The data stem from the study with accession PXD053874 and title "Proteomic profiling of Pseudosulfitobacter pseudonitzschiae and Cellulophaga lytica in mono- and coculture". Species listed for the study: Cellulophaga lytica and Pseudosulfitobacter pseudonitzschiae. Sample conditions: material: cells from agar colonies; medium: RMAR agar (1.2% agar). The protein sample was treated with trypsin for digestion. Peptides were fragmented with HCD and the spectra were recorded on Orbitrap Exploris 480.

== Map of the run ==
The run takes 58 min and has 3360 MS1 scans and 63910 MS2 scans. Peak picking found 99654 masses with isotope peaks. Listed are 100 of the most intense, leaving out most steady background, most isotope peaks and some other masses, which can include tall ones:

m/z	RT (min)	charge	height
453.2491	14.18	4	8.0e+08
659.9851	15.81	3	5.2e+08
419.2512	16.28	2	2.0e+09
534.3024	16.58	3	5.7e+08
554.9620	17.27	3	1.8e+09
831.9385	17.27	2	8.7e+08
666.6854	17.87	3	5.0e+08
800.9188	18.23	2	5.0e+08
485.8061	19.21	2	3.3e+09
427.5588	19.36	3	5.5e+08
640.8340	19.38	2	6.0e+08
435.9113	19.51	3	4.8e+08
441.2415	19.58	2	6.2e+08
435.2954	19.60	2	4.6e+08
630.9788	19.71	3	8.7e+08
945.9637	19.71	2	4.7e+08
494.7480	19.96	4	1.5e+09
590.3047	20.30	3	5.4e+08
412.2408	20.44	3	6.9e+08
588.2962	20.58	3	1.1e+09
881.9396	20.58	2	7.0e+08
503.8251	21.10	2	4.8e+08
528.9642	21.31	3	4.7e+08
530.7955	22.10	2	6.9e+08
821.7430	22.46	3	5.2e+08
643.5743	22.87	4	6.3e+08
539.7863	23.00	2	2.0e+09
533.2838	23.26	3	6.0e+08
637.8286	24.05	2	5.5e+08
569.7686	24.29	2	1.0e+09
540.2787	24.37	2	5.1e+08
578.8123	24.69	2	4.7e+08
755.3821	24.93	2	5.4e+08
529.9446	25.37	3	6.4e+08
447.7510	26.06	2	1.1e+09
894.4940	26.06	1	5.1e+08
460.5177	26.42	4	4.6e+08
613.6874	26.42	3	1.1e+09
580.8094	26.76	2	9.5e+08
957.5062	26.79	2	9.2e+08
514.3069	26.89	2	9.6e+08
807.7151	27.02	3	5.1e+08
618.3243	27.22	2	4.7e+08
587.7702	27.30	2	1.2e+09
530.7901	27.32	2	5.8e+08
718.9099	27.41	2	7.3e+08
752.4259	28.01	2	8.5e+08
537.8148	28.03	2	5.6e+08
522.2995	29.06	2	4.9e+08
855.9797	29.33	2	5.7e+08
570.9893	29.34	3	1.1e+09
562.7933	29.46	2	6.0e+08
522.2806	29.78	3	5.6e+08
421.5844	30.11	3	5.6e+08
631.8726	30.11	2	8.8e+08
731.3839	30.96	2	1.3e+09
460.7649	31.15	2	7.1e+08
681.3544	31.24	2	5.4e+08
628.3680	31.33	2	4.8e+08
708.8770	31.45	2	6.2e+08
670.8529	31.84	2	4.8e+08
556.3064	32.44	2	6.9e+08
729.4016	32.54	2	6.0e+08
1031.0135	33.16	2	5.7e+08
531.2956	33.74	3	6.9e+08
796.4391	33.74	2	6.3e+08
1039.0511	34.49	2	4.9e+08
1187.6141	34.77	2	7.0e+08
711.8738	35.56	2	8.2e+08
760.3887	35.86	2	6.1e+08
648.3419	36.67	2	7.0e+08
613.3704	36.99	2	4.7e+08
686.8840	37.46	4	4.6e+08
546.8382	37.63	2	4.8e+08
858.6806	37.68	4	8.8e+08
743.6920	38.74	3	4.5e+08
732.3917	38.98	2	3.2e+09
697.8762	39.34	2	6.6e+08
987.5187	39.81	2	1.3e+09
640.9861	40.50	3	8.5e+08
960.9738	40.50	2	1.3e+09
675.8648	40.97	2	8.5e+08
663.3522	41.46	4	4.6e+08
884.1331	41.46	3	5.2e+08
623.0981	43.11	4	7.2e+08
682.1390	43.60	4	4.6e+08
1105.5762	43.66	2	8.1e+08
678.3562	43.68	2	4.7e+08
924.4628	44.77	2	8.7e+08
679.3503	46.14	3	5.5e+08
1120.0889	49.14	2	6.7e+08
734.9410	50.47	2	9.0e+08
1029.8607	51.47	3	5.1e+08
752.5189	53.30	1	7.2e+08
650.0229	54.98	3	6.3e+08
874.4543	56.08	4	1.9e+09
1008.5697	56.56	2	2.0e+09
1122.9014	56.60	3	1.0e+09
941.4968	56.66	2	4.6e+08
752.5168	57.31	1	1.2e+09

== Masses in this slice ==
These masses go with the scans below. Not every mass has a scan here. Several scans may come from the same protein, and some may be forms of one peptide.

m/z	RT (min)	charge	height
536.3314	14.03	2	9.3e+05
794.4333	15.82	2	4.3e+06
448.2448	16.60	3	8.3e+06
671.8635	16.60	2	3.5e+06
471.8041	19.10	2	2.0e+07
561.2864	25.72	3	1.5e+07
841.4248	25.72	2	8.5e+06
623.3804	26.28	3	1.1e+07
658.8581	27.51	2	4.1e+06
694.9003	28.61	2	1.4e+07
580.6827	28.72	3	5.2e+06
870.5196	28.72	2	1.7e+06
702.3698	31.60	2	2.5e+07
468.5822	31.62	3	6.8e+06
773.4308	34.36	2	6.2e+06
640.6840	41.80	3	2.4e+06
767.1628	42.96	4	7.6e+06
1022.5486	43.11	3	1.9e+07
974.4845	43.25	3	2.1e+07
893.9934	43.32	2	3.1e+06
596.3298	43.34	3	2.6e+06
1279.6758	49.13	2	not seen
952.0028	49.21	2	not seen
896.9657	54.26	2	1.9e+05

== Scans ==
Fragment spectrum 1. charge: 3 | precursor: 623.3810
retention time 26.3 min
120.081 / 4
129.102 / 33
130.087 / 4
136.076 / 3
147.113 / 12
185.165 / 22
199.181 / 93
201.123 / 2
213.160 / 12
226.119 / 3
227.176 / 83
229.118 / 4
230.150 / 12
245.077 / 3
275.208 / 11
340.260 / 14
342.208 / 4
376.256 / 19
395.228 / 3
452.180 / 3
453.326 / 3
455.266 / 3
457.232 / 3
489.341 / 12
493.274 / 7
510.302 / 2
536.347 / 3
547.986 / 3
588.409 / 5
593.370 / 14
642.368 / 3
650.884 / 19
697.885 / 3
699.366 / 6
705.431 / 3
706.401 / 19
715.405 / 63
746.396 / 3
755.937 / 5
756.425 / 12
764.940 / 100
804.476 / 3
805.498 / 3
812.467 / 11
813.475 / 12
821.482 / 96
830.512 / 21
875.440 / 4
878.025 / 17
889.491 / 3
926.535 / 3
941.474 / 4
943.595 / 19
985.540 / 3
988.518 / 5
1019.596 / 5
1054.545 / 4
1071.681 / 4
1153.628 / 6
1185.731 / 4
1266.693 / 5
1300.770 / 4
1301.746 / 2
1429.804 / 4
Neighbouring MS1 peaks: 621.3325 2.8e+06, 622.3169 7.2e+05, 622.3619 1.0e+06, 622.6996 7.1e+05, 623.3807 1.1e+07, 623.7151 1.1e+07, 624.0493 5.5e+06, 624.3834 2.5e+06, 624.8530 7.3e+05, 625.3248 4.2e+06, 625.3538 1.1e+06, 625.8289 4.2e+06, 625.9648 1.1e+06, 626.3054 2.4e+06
Top candidate: LLIVEDNKINQVITKK
How sure: 99%
Other candidates: n/a
Ions assigned: 129.102 = y1-H2O; 130.087 = y1-NH3; 147.113 = y1; 185.165 = int. IV-CO; 199.181 = a2; 201.123 = int. VE-CO; 213.160 = int. IV; 227.176 = b2; 229.118 = int. VE; 230.150 = int. TK; 245.077 = int. ED; 275.208 = y2; 340.260 = b3; 376.256 = y3; 457.232 = int. IVED; 489.341 = y4; 536.347 = y9 2+; 588.409 = y5; 593.370 = y10 2+; 642.368 = y11-NH3 2+; 650.884 = y11 2+; 706.401 = y12-H2O 2+; 715.405 = y12 2+; 755.937 = y13-H2O 2+; 756.425 = y13-NH3 2+; 764.940 = y13 2+; 821.482 = y14 2+; 830.512 = y7; 878.025 = y15 2+; 943.595 = y8; 1071.681 = y9; 1185.731 = y10; 1300.770 = y11; 1429.804 = y12

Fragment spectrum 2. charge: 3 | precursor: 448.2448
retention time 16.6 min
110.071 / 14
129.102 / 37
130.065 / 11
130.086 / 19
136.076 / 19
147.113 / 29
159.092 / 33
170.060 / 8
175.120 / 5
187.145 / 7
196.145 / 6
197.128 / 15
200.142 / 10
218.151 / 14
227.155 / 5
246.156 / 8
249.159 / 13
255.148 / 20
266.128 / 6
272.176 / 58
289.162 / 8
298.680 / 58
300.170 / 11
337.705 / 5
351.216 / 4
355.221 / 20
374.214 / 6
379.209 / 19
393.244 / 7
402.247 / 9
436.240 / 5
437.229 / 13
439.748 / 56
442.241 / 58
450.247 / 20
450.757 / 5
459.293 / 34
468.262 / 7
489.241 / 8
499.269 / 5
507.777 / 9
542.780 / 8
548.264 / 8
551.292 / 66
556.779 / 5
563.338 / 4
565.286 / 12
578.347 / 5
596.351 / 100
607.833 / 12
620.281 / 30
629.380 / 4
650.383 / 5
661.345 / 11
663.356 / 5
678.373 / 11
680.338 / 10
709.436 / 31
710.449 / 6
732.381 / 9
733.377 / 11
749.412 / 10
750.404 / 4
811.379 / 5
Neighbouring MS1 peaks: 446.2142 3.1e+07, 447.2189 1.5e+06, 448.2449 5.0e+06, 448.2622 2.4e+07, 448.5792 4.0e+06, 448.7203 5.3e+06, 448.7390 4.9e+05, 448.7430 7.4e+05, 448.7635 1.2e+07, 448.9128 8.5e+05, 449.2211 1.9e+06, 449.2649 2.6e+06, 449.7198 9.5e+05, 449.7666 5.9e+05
Top candidate: QLSNDRNLLNR
How sure: 99%
Other candidates: n/a
Ions assigned: 175.120 = y1; 289.162 = y2; 393.244 = y6 2+; 402.247 = y3; 442.241 = parent-H2O 3+; 450.757 = y7 2+; 499.269 = y8-NH3 2+; 507.777 = y8 2+; 542.780 = y9-NH3 2+; 551.292 = y9 2+; 607.833 = y10 2+; 629.380 = y5; 811.379 = b7-NH3

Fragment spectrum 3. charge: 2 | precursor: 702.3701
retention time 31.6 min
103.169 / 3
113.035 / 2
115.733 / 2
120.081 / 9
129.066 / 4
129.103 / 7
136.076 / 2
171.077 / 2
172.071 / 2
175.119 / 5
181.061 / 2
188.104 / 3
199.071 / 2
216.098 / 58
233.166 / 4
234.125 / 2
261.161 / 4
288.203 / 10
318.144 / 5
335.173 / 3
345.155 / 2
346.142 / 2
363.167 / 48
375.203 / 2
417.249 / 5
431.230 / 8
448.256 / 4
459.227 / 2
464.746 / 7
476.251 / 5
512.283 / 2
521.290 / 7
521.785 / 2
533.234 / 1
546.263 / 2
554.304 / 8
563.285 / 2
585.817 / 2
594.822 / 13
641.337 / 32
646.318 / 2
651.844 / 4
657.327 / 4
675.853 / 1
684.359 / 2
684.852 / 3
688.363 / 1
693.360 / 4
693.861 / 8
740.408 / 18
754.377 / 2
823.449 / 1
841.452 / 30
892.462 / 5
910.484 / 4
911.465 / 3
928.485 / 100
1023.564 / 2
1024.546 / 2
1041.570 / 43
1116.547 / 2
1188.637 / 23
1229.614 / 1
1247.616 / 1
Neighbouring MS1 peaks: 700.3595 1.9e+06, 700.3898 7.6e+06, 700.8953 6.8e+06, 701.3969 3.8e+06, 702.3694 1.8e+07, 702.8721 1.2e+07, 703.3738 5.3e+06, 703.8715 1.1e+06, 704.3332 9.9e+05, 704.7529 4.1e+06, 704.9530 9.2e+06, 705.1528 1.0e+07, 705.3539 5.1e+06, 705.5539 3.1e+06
Top candidate: TNFLSTVSHELR
How sure: 99%
Other candidates: n/a
Ions assigned: 120.081 = imm F; 175.119 = y1; 188.104 = a2; 199.071 = b2-NH3; 216.098 = b2; 233.166 = int. FL-CO; 261.161 = int. FL; 288.203 = y2; 335.173 = a3; 345.155 = b3-H2O; 346.142 = b3-NH3; 363.167 = b3; 375.203 = int. NFL; 417.249 = y3; 448.256 = a4; 459.227 = b4-NH3; 464.746 = y8 2+; 476.251 = b4; 512.283 = y9-H2O 2+; 521.290 = y9 2+; 554.304 = y4; 563.285 = b5; 585.817 = y10-H2O 2+; 594.822 = y10 2+; 641.337 = y5; 646.318 = b6-H2O; 651.844 = y11 2+; 693.360 = parent-H2O 2+; 693.861 = parent-NH3 2+; 740.408 = y6; 823.449 = y7-H2O; 841.452 = y7; 911.465 = y8-NH3; 928.485 = y8; 1023.564 = y9-H2O; 1024.546 = y9-NH3; 1041.570 = y9; 1188.637 = y10; 1229.614 = b11

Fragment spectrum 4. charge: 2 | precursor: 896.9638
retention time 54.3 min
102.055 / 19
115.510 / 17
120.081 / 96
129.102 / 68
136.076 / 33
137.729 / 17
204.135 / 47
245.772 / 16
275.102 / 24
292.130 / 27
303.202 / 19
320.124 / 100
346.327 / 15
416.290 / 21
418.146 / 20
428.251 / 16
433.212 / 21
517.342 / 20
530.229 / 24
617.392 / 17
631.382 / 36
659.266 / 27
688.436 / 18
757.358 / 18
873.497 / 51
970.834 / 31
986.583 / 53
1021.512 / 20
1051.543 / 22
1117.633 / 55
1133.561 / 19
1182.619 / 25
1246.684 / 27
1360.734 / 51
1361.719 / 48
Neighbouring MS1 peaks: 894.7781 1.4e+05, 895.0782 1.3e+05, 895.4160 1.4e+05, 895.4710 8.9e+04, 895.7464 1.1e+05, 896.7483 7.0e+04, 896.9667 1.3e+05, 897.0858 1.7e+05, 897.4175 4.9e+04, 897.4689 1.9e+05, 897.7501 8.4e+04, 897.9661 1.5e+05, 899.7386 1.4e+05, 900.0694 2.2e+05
Top candidate: N[Deamidated]GFINEMLEINTLVGK
How sure: 90%
Other candidates: n/a
Ions assigned: 102.055 = imm E; 120.081 = imm F; 129.102 = y1-H2O; 204.135 = y2; 292.130 = a3; 303.202 = y3; 320.124 = b3; 416.290 = y4; 428.251 = y8-H2O 2+; 433.212 = b4; 517.342 = y5; 530.229 = b5-NH3; 631.382 = y6; 659.266 = b6-NH3; 873.497 = y8; 986.583 = y9; 1117.633 = y10; 1246.684 = y11; 1360.734 = y12

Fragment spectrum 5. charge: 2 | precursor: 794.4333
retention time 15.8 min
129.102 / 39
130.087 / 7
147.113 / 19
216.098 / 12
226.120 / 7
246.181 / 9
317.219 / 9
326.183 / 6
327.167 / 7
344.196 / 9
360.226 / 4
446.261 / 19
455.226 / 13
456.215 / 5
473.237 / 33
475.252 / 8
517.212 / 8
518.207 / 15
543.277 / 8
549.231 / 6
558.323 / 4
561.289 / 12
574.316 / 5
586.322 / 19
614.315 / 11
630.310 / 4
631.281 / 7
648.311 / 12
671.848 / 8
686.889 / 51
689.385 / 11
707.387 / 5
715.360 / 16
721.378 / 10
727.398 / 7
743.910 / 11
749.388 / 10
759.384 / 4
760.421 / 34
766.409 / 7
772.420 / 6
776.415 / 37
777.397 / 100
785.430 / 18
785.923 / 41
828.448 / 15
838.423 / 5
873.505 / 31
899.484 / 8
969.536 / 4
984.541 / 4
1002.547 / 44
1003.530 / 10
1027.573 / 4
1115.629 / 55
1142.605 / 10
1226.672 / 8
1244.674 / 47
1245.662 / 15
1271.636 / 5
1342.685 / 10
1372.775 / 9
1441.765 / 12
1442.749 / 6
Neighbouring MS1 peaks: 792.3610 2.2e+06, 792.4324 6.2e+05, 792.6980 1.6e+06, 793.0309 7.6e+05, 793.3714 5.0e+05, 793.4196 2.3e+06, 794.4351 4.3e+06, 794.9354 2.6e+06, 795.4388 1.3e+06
Top candidate: TNKELEIAKDEAVK
How sure: 99%
Other candidates: n/a
Ions assigned: 129.102 = y1-H2O; 130.087 = y1-NH3; 147.113 = y1; 216.098 = b2; 246.181 = y2; 317.219 = y3; 326.183 = b3-H2O; 327.167 = b3-NH3; 344.196 = b3; 446.261 = y4; 455.226 = b4-H2O; 473.237 = b4; 543.277 = y5-H2O; 558.323 = y10 2+; 561.289 = y5; 586.322 = b5; 671.848 = b12 2+; 686.889 = y12 2+; 689.385 = y6; 715.360 = b6; 721.378 = b13 2+; 743.910 = y13 2+; 760.421 = y7; 785.430 = parent-H2O 2+; 785.923 = parent-NH3 2+; 828.448 = b7; 873.505 = y8; 899.484 = b8; 984.541 = y9-H2O; 1002.547 = y9; 1027.573 = b9; 1115.629 = y10; 1142.605 = b10; 1226.672 = y11-H2O; 1244.674 = y11; 1342.685 = b12; 1372.775 = y12; 1441.765 = b13

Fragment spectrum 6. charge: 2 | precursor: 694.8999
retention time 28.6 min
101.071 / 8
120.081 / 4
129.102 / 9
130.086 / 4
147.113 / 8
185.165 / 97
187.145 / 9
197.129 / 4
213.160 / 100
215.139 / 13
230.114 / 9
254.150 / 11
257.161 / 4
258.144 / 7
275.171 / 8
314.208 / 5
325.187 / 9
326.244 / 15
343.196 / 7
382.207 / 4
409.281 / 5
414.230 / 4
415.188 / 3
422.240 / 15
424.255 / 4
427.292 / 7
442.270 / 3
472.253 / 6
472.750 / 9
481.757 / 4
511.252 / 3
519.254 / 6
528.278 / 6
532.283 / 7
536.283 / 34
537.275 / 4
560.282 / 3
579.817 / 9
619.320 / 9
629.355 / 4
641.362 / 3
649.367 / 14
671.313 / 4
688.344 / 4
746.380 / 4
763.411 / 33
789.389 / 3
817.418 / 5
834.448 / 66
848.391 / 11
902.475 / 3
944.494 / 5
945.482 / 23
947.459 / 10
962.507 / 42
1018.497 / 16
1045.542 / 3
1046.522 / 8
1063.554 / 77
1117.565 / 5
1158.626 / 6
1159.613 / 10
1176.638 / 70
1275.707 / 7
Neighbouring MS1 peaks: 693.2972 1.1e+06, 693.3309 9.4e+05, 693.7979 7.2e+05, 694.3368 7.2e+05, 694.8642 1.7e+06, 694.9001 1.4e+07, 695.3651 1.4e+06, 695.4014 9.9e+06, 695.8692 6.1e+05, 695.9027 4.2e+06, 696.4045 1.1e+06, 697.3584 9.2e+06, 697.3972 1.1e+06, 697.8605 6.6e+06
Top candidate: IVLTQANINFQK
How sure: 99%
Other candidates: n/a
Ions assigned: 101.071 = imm Q; 120.081 = imm F; 129.102 = y1-H2O; 130.086 = y1-NH3; 147.113 = y1; 185.165 = a2; 187.145 = int. LT-CO; 197.129 = int. LT-H2O; 213.160 = b2; 215.139 = int. LT; 230.114 = int. TQ; 257.161 = y2-H2O; 258.144 = y2-NH3; 275.171 = y2; 314.208 = int. VLT; 325.187 = int. LTQ-H2O; 326.244 = b3; 343.196 = int. LTQ; 382.207 = y6 2+; 409.281 = b4-H2O; 422.240 = y3; 427.292 = b4; 442.270 = int. VLTQ; 481.757 = y8 2+; 519.254 = y4-NH3; 532.283 = y9 2+; 536.283 = y4; 579.817 = y10-H2O 2+; 629.355 = y11-H2O 2+; 649.367 = y5; 746.380 = y6-NH3; 763.411 = y6; 817.418 = y7-NH3; 834.448 = y7; 945.482 = y8-NH3; 962.507 = y8; 1045.542 = y9-H2O; 1046.522 = y9-NH3; 1063.554 = y9; 1158.626 = y10-H2O; 1159.613 = y10-NH3; 1176.638 = y10; 1275.707 = y11

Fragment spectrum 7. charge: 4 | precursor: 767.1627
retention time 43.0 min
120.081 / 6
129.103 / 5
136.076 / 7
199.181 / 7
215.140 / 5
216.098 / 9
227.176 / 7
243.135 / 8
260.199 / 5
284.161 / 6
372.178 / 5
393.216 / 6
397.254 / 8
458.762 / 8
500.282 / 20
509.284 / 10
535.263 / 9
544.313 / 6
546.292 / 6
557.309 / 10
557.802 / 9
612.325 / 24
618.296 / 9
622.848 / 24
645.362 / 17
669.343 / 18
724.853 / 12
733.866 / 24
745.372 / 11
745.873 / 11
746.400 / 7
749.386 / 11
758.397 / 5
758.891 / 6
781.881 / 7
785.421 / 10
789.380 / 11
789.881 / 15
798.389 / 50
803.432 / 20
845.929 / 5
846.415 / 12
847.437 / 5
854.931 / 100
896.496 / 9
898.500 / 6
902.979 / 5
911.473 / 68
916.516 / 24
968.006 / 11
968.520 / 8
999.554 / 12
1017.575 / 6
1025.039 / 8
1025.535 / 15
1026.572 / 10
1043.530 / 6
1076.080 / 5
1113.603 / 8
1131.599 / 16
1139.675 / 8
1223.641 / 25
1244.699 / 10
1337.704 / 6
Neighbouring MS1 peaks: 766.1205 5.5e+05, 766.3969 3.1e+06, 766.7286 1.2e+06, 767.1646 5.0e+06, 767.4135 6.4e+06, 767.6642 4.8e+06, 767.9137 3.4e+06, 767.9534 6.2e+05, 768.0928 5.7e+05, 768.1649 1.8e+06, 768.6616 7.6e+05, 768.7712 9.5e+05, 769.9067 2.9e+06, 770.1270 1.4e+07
Top candidate: TPLYAVTGLTNLLLEENPTENQKEHLK
How sure: 90%
Other candidates: PTLYAVTGLTNLLLEENPTENQKEHLK, probability 5%
The order of two neighbouring residues is in doubt.
Ions assigned (best match): 129.103 = y1-H2O; 136.076 = imm Y; 199.181 = int. LL-CO; 215.140 = int. LT; 216.098 = int. TN; 227.176 = int. LL; 243.135 = int. LE; 260.199 = y2; 372.178 = int. LEE; 397.254 = y3; 544.313 = int. PLYAV; 546.292 = b5; 612.325 = y10 2+; 645.362 = b6; 669.343 = y11 2+; 724.853 = y12-H2O 2+; 733.866 = y12 2+; 746.400 = b7; 785.421 = b8-H2O; 789.380 = y13-H2O 2+; 789.881 = y13-NH3 2+; 798.389 = y13 2+; 803.432 = b8; 845.929 = y14-H2O 2+; 846.415 = y14-NH3 2+; 854.931 = y14 2+; 896.496 = y7; 898.500 = b9-H2O; 911.473 = y15 2+; 916.516 = b9; 968.006 = y16 2+; 999.554 = b10-H2O; 1017.575 = b10; 1025.039 = y17 2+; 1025.535 = y8; 1113.603 = b11-H2O; 1131.599 = b11; 1223.641 = y10; 1244.699 = b12; 1337.704 = y11

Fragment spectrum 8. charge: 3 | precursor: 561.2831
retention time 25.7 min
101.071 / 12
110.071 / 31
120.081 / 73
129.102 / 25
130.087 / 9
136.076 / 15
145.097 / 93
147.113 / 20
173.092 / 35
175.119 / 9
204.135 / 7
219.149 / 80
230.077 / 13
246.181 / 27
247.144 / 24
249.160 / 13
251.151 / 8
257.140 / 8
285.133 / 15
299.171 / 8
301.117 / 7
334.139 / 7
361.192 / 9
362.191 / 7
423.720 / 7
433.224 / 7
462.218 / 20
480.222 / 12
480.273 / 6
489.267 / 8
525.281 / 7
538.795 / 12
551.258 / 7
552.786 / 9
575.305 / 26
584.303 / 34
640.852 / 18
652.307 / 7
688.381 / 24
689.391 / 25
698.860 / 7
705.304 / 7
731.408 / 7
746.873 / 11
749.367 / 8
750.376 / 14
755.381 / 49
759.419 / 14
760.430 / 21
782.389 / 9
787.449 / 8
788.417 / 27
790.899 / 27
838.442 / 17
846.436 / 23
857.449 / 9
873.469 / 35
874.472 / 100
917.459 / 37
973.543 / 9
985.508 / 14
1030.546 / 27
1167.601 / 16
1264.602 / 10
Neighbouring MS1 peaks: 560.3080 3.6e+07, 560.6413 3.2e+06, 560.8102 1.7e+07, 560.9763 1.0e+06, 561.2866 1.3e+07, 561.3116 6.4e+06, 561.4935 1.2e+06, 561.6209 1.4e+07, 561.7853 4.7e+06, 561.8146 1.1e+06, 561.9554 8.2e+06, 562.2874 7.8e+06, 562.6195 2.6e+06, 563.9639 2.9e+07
Top candidate: TANDIHIEGLEQDVK
How sure: 90%
Other candidates: n/a
Ions assigned: 101.071 = imm Q; 110.071 = imm H; 129.102 = y1-H2O; 130.087 = y1-NH3; 145.097 = a2; 147.113 = y1; 173.092 = b2; 230.077 = int. ND; 246.181 = y2; 251.151 = int. IH; 301.117 = int. AND; 480.222 = int. NDIH; 489.267 = y4; 575.305 = y10-H2O 2+; 584.303 = y10 2+; 640.852 = y11 2+; 652.307 = b6; 746.873 = y13-NH3 2+; 755.381 = y13 2+; 782.389 = y14-NH3 2+; 788.417 = y7; 790.899 = y14 2+; 917.459 = y8; 1030.546 = y9; 1167.601 = y10

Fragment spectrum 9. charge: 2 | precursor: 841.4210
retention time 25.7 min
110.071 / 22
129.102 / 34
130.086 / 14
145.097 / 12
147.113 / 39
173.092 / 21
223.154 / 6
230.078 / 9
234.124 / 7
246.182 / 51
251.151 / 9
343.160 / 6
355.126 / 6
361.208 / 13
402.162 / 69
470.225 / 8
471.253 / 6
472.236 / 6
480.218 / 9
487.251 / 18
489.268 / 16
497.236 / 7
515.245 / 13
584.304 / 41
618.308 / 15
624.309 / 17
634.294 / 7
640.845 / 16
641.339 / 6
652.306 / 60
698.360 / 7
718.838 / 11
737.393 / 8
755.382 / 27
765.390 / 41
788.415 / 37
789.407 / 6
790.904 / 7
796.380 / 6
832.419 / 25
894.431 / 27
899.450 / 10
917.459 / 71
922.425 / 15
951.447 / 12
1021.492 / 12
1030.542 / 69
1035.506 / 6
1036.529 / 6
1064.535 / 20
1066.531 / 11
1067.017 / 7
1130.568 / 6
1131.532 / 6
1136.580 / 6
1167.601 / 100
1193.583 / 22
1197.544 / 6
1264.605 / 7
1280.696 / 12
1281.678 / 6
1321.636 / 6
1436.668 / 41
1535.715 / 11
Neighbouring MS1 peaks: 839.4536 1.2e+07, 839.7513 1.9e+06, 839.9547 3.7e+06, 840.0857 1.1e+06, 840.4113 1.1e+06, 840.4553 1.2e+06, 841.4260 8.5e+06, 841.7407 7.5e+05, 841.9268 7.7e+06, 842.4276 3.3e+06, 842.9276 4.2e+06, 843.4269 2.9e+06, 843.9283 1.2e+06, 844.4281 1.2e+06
Same neutral mass as scan 8, at another charge and at about the same time. The peaks in common include scan 8's y7, y8, y9, y10, y10 2+, y11 2+, y13 2+ and y14 2+.
Top candidate: TANDIHIEGLEQDVK
How sure: 90%
Other candidates: n/a
Ions assigned: 110.071 = imm H; 129.102 = y1-H2O; 130.086 = y1-NH3; 145.097 = a2; 147.113 = y1; 173.092 = b2; 223.154 = int. IH-CO; 230.078 = int. ND; 246.182 = y2; 251.151 = int. IH; 343.160 = int. NDI; 361.208 = y3; 402.162 = b4; 471.253 = y4-H2O; 472.236 = y4-NH3; 480.218 = int. NDIH; 487.251 = a5; 489.268 = y4; 497.236 = b5-H2O; 515.245 = b5; 584.304 = y10 2+; 618.308 = y5; 624.309 = a6; 634.294 = b6-H2O; 640.845 = y11 2+; 652.306 = b6; 698.360 = y12 2+; 718.838 = b13 2+; 737.393 = a7; 755.382 = y13 2+; 765.390 = b7; 788.415 = y7; 790.904 = y14 2+; 832.419 = parent-H2O 2+; 894.431 = b8; 899.450 = y8-H2O; 917.459 = y8; 951.447 = b9; 1030.542 = y9; 1064.535 = b10; 1167.601 = y10; 1193.583 = b11; 1280.696 = y11; 1321.636 = b12; 1436.668 = b13

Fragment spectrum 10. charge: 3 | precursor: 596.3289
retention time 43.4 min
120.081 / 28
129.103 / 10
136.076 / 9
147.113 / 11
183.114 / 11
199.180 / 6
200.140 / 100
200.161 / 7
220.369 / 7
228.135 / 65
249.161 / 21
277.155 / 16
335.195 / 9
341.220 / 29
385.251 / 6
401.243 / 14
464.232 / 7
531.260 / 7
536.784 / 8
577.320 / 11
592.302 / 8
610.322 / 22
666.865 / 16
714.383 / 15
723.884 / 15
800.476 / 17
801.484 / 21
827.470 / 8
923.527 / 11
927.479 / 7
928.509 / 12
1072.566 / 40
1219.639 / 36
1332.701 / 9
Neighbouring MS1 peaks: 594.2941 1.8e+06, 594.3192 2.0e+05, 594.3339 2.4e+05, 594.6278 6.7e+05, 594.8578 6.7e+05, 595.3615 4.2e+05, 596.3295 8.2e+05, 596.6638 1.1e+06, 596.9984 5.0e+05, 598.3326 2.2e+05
Top candidate: NLLNLFGSTIHLESTK
How sure: 99%
Other candidates: n/a
Ions assigned: 120.081 = imm F; 129.103 = y1-H2O; 147.113 = y1; 200.140 = a2; 228.135 = b2; 335.195 = y3; 341.220 = b3; 464.232 = y4; 536.784 = y10 2+; 577.320 = y5; 610.322 = y11 2+; 666.865 = y12 2+; 714.383 = y6; 723.884 = y13 2+; 827.470 = y7; 928.509 = y8; 1072.566 = y10; 1219.639 = y11; 1332.701 = y12

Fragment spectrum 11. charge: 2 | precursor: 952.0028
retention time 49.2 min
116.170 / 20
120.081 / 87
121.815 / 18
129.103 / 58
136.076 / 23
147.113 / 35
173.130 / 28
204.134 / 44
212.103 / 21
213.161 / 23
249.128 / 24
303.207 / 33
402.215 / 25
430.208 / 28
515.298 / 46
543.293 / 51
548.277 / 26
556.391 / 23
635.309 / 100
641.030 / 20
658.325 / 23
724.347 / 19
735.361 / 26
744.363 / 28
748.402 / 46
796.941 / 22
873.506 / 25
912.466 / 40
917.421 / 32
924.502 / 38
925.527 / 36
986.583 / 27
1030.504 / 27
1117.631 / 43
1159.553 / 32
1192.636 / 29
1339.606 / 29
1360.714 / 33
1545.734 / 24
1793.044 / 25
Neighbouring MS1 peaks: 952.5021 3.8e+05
Against scan 4, this peptide measures about 110.08 Da heavier. Shared peaks include that scan's y2, y3, y8, y9, y10 and y12. Moved by the same mass: scan 4's b3 to 430.208 (b4 here), b4 to 543.293 (b5 here).
Top candidate: KN[Ammonia-loss]GFINEMLEINTLVGK
How sure: 70%
Other candidates: none of these, probability 30%
Ions assigned: 120.081 = imm F; 129.103 = y1-H2O; 147.113 = y1; 204.134 = y2; 213.161 = int. LV; 303.207 = y3; 402.215 = a4; 430.208 = b4; 515.298 = a5; 543.293 = b5; 735.361 = b13-H2O 2+; 744.363 = b13 2+; 873.506 = y8; 917.421 = b8; 986.583 = y9; 1030.504 = b9; 1117.631 = y10; 1159.553 = b10; 1360.714 = y12

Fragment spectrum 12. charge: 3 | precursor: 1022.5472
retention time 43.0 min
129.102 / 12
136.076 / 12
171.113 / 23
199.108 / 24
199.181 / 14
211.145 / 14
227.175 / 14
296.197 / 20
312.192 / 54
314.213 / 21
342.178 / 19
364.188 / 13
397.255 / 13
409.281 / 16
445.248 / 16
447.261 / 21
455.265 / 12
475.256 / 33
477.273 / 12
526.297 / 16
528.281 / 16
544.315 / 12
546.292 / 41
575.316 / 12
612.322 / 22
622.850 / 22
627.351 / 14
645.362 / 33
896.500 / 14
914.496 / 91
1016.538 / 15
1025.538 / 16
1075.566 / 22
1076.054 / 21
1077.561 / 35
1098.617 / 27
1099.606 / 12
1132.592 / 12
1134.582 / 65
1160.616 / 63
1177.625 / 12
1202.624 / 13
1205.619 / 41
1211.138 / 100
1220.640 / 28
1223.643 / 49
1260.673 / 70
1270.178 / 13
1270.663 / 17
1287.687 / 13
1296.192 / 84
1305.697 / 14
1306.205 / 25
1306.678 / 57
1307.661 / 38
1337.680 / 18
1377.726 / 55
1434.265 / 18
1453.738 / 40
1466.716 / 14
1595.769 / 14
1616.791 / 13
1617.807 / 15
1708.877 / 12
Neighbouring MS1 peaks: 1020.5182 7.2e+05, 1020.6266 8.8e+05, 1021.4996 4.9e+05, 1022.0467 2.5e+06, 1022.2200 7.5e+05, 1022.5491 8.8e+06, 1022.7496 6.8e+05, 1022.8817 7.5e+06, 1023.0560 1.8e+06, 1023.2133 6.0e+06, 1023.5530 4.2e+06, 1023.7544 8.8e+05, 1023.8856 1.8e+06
The same neutral mass as scan 7, at another charge and at about the same time. Recurring here: scan 7's b5, b6, y3, y7, y8, y10, y10 2+ and y11.
Top candidate: TPLYAVTGLTNLLLEENPTENQKEHLK
How sure: 99%
Other candidates: n/a
Ions assigned: 129.102 = y1-H2O; 136.076 = imm Y; 171.113 = a2; 199.108 = b2; 199.181 = int. LL-CO; 211.145 = int. PL; 227.175 = int. LL; 312.192 = b3; 397.255 = y3; 445.248 = int. PLYA; 447.261 = a4; 475.256 = b4; 526.297 = y4; 528.281 = b5-H2O; 544.315 = int. PLYAV; 546.292 = b5; 612.322 = y10 2+; 627.351 = b6-H2O; 645.362 = b6; 896.500 = y7; 1016.538 = parent-H2O 3+; 1025.538 = y8; 1075.566 = y18 2+; 1160.616 = y20 2+; 1202.624 = y21-NH3 2+; 1205.619 = y10-H2O; 1211.138 = y21 2+; 1223.643 = y10; 1260.673 = y22 2+; 1270.663 = b23 2+; 1287.687 = y23-NH3 2+; 1296.192 = y23 2+; 1337.680 = y11; 1377.726 = y24 2+; 1434.265 = y25 2+; 1466.716 = y12; 1595.769 = y13; 1708.877 = y14

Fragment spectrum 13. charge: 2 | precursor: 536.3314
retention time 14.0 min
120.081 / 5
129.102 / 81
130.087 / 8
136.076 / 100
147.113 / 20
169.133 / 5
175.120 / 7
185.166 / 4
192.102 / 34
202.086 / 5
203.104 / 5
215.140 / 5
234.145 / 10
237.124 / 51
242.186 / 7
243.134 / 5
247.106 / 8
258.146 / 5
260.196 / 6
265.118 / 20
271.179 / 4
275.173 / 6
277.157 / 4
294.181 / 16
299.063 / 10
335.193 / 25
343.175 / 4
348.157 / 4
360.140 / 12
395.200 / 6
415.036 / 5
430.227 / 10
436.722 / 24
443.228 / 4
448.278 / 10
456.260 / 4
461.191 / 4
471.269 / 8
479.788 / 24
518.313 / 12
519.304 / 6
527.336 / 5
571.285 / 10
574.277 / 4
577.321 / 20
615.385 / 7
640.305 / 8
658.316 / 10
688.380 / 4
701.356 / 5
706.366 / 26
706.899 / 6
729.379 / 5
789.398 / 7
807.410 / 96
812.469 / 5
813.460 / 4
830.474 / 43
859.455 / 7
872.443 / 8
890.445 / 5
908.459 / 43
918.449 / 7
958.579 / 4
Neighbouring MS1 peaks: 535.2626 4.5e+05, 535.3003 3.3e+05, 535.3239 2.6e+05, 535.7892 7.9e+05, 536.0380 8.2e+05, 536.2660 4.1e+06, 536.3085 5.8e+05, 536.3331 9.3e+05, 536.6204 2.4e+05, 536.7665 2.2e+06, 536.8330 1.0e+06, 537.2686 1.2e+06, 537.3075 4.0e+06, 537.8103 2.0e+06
Top candidate: IKTNNLLQK
How sure: 80%
Other candidates: none of these, probability 20%
Ions assigned: 129.102 = y1-H2O; 130.087 = y1-NH3; 147.113 = y1; 242.186 = b2; 258.146 = y2-NH3; 275.173 = y2; 277.157 = b5-H2O 2+; 471.269 = y8-NH3 2+; 479.788 = y8 2+; 615.385 = y5; 812.469 = y7-H2O; 830.474 = y7; 958.579 = y8
Probable co-eluting peptide: YTTEEITSK/2 at m/z 536.27, with 234.145 = y2; 265.118 = b2; 335.193 = y3; 448.278 = y4; 577.321 = y5; 706.366 = y6; 807.410 = y7; 908.459 = y8

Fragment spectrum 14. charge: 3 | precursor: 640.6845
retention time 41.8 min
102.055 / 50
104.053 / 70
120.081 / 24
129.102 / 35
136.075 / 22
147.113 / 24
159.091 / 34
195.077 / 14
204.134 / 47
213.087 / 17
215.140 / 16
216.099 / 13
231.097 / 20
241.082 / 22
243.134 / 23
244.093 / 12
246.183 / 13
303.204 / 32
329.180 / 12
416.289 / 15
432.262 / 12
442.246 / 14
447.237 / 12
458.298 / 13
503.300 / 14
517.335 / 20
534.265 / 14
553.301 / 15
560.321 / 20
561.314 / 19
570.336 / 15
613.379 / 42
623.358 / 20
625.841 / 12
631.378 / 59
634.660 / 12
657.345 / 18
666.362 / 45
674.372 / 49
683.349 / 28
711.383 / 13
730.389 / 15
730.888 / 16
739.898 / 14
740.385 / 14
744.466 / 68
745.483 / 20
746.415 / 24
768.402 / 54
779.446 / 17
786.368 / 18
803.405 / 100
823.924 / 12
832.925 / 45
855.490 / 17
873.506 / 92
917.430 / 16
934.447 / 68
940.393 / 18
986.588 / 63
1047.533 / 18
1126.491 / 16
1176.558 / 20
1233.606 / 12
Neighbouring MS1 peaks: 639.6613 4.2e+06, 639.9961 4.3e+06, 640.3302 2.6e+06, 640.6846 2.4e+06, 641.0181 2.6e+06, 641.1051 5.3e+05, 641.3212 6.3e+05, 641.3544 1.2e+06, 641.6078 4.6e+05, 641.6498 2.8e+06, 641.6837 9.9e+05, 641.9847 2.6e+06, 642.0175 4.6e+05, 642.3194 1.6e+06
Relative to scan 4, the neutral mass is about 127.12 Da heavier. Recurring here: scan 4's y2, y3, y4, y5, y6, y8 and y9. Shifted by that mass: scan 4's b3 to 447.237 (b4 here), b4 to 560.321 (b5 here).
Top candidate: KNGFINEMLEINTLVGK
How sure: 99%
Other candidates: n/a
Ions assigned: 102.055 = imm E; 104.053 = imm M; 120.081 = imm F; 129.102 = y1-H2O; 147.113 = y1; 204.134 = y2; 215.140 = int. TL; 216.099 = int. NT; 243.134 = int. LE; 244.093 = int. NE; 303.204 = y3; 329.180 = int. INT; 416.289 = y4; 447.237 = b4; 517.335 = y5; 560.321 = b5; 631.378 = y6; 744.466 = y7; 803.405 = b7; 855.490 = y8-H2O; 873.506 = y8; 917.430 = b8-NH3; 934.447 = b8; 986.588 = y9; 1047.533 = b9

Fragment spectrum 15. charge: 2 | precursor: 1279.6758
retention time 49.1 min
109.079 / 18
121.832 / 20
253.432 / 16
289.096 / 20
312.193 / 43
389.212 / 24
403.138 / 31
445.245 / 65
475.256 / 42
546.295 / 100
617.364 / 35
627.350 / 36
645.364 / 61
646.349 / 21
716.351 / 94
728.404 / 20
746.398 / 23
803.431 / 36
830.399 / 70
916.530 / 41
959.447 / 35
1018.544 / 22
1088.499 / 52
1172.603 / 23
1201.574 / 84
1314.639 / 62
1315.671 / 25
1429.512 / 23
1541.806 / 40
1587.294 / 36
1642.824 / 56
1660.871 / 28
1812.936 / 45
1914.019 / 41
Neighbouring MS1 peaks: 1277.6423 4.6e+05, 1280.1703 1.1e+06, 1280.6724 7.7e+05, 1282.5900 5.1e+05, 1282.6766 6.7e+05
Against scan 12, this peptide measures about 507.28 Da lighter. Shared peaks include that scan's b3, b4, b5 and b6. Moved by the same mass: that scan's y7 to 389.212 (y3 here), y10 to 716.351 (y6 here), y11 to 830.399 (y7 here), y12 to 959.447 (y8 here), y13 to 1088.499 (y9 here).
Top candidate: TPLYAVTGLTNLLLEENPTENQK
How sure: 99%
Other candidates: n/a
Ions assigned: 312.193 = b3; 389.212 = y3; 445.245 = int. PLYA; 475.256 = b4; 546.295 = b5; 617.364 = a6; 627.350 = b6-H2O; 645.364 = b6; 716.351 = y6; 728.404 = b7-H2O; 746.398 = b7; 803.431 = b8; 830.399 = y7; 916.530 = b9; 959.447 = y8; 1088.499 = y9; 1201.574 = y10; 1314.639 = y11; 1541.806 = y13; 1642.824 = y14; 1812.936 = y16; 1914.019 = y17

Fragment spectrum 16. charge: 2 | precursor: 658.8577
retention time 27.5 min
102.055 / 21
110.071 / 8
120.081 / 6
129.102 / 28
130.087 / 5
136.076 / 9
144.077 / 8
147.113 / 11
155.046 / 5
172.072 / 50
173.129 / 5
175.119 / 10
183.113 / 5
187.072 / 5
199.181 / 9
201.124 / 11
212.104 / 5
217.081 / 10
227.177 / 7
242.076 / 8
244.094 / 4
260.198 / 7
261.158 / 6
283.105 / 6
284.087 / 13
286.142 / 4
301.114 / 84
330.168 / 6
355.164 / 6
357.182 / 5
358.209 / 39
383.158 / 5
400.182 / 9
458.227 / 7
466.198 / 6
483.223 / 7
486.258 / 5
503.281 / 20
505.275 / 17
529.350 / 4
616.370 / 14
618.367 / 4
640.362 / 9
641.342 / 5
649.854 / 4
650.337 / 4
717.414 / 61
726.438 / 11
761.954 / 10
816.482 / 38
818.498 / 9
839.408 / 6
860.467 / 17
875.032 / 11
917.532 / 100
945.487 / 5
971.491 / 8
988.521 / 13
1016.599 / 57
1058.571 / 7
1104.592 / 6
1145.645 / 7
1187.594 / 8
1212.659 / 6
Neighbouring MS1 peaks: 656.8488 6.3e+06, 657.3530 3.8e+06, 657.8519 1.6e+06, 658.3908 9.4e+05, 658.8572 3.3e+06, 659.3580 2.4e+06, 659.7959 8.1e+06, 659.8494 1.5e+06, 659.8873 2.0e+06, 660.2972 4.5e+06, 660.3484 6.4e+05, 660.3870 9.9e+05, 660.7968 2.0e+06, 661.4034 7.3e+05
Top candidate: NGEVTVTINELK
How sure: 99%
Other candidates: n/a
Ions assigned: 102.055 = imm E; 129.102 = y1-H2O; 130.087 = y1-NH3; 144.077 = a2; 147.113 = y1; 155.046 = b2-NH3; 172.072 = b2; 173.129 = int. VT-CO; 183.113 = int. VT-H2O; 187.072 = int. GE; 201.124 = int. VT; 244.094 = int. NE; 260.198 = y2; 283.105 = b3-H2O; 284.087 = b3-NH3; 286.142 = int. GEV; 301.114 = b3; 330.168 = int. EVT; 383.158 = b4-NH3; 400.182 = b4; 458.227 = int. TINE; 483.223 = b5-H2O; 486.258 = y4-NH3; 503.281 = y4; 616.370 = y5; 649.854 = parent-H2O 2+; 650.337 = parent-NH3 2+; 717.414 = y6; 816.482 = y7; 917.532 = y8; 1016.599 = y9; 1145.645 = y10

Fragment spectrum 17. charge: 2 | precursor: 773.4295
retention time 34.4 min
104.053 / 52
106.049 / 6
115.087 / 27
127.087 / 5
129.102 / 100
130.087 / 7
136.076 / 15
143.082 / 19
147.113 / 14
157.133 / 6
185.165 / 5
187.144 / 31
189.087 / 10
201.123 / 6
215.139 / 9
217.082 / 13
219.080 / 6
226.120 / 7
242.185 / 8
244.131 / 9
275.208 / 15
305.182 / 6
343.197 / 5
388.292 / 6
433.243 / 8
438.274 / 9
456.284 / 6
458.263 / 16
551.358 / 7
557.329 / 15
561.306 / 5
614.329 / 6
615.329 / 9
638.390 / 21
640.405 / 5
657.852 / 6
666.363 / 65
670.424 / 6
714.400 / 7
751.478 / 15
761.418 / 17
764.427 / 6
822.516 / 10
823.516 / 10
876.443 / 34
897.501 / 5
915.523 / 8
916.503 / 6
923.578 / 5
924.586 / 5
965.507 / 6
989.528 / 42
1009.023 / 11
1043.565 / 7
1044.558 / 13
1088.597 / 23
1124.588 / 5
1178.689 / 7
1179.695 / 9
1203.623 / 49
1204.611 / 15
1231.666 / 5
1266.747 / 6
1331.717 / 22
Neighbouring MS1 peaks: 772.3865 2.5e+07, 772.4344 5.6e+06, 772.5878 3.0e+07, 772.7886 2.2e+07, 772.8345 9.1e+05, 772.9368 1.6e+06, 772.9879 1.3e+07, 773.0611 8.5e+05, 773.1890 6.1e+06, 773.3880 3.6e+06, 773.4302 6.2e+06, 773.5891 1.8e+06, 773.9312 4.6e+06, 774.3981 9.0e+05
Top candidate: TIKDVIDSLQQSAK
How sure: 99%
Other candidates: n/a
Ions assigned: 129.102 = y1-H2O; 130.087 = y1-NH3; 147.113 = y1; 187.144 = a2; 201.123 = y2-NH3; 215.139 = b2; 242.185 = int. IK; 244.131 = int. KD; 305.182 = y3; 343.197 = int. KDV; 433.243 = y4; 456.284 = int. IKDV; 458.263 = b4; 557.329 = b5; 657.852 = y12-NH3 2+; 666.363 = y12 2+; 761.418 = y7; 764.427 = parent-H2O 2+; 876.443 = y8; 989.528 = y9; 1088.597 = y10; 1203.623 = y11; 1331.717 = y12

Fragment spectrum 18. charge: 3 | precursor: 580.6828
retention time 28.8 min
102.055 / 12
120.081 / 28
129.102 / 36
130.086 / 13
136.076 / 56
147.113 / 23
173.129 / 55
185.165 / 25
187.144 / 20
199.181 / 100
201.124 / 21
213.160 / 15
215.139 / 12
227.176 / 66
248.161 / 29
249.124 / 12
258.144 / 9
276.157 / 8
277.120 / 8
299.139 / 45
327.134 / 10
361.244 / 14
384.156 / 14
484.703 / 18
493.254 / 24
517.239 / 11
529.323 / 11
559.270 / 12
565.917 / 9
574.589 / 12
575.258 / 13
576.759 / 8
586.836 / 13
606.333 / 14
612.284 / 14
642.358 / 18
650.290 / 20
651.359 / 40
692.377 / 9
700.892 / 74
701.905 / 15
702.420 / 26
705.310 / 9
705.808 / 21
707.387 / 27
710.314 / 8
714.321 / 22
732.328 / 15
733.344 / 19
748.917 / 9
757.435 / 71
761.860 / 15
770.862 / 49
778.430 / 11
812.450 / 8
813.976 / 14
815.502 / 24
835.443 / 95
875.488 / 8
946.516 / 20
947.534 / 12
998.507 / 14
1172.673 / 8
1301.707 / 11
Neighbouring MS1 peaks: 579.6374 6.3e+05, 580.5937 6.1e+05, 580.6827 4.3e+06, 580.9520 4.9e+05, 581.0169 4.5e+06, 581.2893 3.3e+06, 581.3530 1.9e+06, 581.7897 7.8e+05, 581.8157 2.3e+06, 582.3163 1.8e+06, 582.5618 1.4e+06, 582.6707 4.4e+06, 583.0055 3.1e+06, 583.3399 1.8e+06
Compared with scan 1, this peptide measures about 128.09 Da lighter. The peaks in common include that scan's b2 and y1. Shifted by that mass, divided by the ion's charge: scan 1's y3 to 248.161 (y2 here), y4 to 361.244 (y3 here), y7 to 702.420 (y6 here), y8 to 815.502 (y7 here), y10 2+ to 529.323 (y9 2+ here).
Top candidate: LLIVEDNKINQVITK
How sure: 99%
Other candidates: n/a
Ions assigned: 102.055 = imm E; 129.102 = y1-H2O; 130.086 = y1-NH3; 147.113 = y1; 199.181 = a2; 227.176 = b2; 248.161 = y2; 361.244 = y3; 529.323 = y9 2+; 586.836 = y10 2+; 642.358 = y11-H2O 2+; 651.359 = y11 2+; 692.377 = y12-NH3 2+; 700.892 = y12 2+; 702.420 = y6; 748.917 = y13-NH3 2+; 757.435 = y13 2+; 813.976 = y14 2+; 815.502 = y7; 1172.673 = y10; 1301.707 = y11
Probable co-eluting peptide: YYGATLGFGGR/2 at m/z 581.29, with 327.134 = b2; 384.156 = b3; 493.254 = y5; 606.333 = y6; 707.387 = y7; 835.443 = y9; 998.507 = y10

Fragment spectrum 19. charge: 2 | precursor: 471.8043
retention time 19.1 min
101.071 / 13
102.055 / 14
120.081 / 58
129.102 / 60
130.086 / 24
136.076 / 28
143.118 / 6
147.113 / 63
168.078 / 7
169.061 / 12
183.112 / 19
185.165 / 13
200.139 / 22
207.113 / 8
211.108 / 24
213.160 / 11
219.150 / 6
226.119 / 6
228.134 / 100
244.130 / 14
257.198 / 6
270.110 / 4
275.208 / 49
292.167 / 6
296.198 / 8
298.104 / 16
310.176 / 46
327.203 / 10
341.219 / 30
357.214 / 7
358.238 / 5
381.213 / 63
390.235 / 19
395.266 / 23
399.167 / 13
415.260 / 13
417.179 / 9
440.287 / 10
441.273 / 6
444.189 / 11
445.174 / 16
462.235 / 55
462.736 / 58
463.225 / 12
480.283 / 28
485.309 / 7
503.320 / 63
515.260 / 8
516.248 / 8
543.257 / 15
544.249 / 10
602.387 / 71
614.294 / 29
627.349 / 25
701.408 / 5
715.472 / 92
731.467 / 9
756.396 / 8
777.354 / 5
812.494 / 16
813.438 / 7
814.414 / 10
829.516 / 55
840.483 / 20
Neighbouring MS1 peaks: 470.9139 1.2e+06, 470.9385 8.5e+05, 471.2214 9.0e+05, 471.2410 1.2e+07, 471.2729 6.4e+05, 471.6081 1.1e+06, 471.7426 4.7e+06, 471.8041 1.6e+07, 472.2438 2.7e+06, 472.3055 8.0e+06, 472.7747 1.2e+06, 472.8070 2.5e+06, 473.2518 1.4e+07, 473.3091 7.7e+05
Top candidate: LNLVIDKK
How sure: 99%
Other candidates: n/a
Ions assigned: 129.102 = y1-H2O; 130.086 = y1-NH3; 147.113 = y1; 185.165 = int. LV-CO; 200.139 = a2; 211.108 = b2-NH3; 213.160 = int. LV; 228.134 = b2; 244.130 = int. DK; 257.198 = y2-H2O; 275.208 = y2; 327.203 = int. NLV; 341.219 = b3; 357.214 = int. IDK; 358.238 = y6 2+; 390.235 = y3; 415.260 = y7 2+; 440.287 = b4; 441.273 = int. LVID; 485.309 = y4-H2O; 503.320 = y4; 602.387 = y5; 715.472 = y6; 812.494 = y7-NH3; 829.516 = y7
Probable co-eluting peptide: QGEFVAYK/2 at m/z 471.24, with 310.176 = y2; 381.213 = y3; 480.283 = y4; 627.349 = y5; 756.396 = y6

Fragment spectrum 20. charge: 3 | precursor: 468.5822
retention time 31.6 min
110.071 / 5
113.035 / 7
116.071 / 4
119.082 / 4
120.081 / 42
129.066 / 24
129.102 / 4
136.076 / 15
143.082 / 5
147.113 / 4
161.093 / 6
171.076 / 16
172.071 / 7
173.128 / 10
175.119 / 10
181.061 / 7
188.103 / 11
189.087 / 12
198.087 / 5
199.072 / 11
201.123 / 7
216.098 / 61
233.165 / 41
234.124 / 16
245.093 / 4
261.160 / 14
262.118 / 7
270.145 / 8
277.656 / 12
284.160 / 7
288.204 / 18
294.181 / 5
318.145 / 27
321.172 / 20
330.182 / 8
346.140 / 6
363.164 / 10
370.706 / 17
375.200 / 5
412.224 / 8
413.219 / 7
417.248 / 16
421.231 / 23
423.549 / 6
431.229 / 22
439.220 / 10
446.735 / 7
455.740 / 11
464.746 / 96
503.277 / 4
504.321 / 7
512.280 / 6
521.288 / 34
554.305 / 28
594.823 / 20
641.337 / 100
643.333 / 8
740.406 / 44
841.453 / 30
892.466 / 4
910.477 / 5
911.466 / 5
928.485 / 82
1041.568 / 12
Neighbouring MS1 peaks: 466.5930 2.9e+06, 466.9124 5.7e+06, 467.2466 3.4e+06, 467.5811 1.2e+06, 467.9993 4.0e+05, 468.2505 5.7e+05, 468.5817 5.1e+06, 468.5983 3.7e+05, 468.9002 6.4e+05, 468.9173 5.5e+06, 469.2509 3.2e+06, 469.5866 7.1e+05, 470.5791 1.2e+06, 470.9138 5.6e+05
The same neutral mass as scan 3, in a different charge state and at about the same time. The peaks in common include that scan's y5, y6, y7, y8, y8 2+, y9, y9 2+ and y10 2+.
Top candidate: TNFLSTVSHELR
How sure: 99%
Other candidates: n/a
Ions assigned: 110.071 = imm H; 120.081 = imm F; 161.093 = int. ST-CO; 171.076 = int. ST-H2O; 173.128 = int. LS-CO; 175.119 = y1; 188.103 = a2; 189.087 = int. ST; 198.087 = b2-H2O; 199.072 = b2-NH3; 201.123 = int. LS; 216.098 = b2; 233.165 = int. FL-CO; 234.124 = int. NF-CO; 261.160 = int. FL; 262.118 = int. NF; 277.656 = y4 2+; 288.204 = y2; 321.172 = y5 2+; 346.140 = b3-NH3; 363.164 = b3; 370.706 = y6 2+; 375.200 = int. NFL; 412.224 = y7-H2O 2+; 417.248 = y3; 421.231 = y7 2+; 455.740 = y8-H2O 2+; 464.746 = y8 2+; 512.280 = y9-H2O 2+; 521.288 = y9 2+; 554.305 = y4; 594.823 = y10 2+; 641.337 = y5; 643.333 = y11-NH3 2+; 740.406 = y6; 841.453 = y7; 910.477 = y8-H2O; 911.466 = y8-NH3; 928.485 = y8; 1041.568 = y9

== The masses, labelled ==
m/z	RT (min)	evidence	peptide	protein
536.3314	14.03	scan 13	IKTNNLLQK (uncertain)	histidine kinase (F0RAN2), if the peptide is right
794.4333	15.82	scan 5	TNKELEIAKDEAVK	histidine kinase (F0RAN2)
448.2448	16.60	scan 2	QLSNDRNLLNR	histidine kinase (F0RAN2)
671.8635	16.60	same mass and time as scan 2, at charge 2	QLSNDRNLLNR	histidine kinase (F0RAN2)
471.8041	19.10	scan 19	LNLVIDKK	histidine kinase (F0RAN2)
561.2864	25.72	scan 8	TANDIHIEGLEQDVK	histidine kinase (F0RAN2)
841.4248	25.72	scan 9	TANDIHIEGLEQDVK	histidine kinase (F0RAN2)
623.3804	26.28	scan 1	LLIVEDNKINQVITKK	histidine kinase (F0RAN2)
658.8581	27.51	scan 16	NGEVTVTINELK	histidine kinase (F0RAN2)
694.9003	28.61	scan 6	IVLTQANINFQK	histidine kinase (F0RAN2)
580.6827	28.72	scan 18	LLIVEDNKINQVITK	histidine kinase (F0RAN2)
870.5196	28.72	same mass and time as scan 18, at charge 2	LLIVEDNKINQVITK	histidine kinase (F0RAN2)
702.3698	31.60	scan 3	TNFLSTVSHELR	histidine kinase (F0RAN2)
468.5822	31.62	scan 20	TNFLSTVSHELR	histidine kinase (F0RAN2)
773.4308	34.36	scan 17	TIKDVIDSLQQSAK	histidine kinase (F0RAN2)
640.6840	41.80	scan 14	KNGFINEMLEINTLVGK	histidine kinase (F0RAN2)
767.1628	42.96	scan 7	TPLYAVTGLTNLLLEENPTENQKEHLK	histidine kinase (F0RAN2)
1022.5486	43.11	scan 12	TPLYAVTGLTNLLLEENPTENQKEHLK	histidine kinase (F0RAN2)
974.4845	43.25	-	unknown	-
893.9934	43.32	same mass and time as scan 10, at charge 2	NLLNLFGSTIHLESTK	histidine kinase (F0RAN2)
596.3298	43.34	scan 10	NLLNLFGSTIHLESTK	histidine kinase (F0RAN2)
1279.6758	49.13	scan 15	TPLYAVTGLTNLLLEENPTENQK	histidine kinase (F0RAN2)
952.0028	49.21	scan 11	KN[Ammonia-loss]GFINEMLEINTLVGK (uncertain)	histidine kinase (F0RAN2), if the peptide is right
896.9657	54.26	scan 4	N[Deamidated]GFINEMLEINTLVGK	histidine kinase (F0RAN2)

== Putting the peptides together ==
- Scans 1, 2, 3, 4, 5, 6, 7, 8, 9, 10, 12, 14, 15, 16, 17, 18, 19 and 20: 15 peptides of histidine kinase (Celly_0590, F0RAN2). These scans cover residues 146-168, 226-242, 279-293, 347-360, 366-404, 443-456, 462-469, 498-509, 563-578 and 616-631 of its 735 residues. Scans 11 and 13 may belong here too.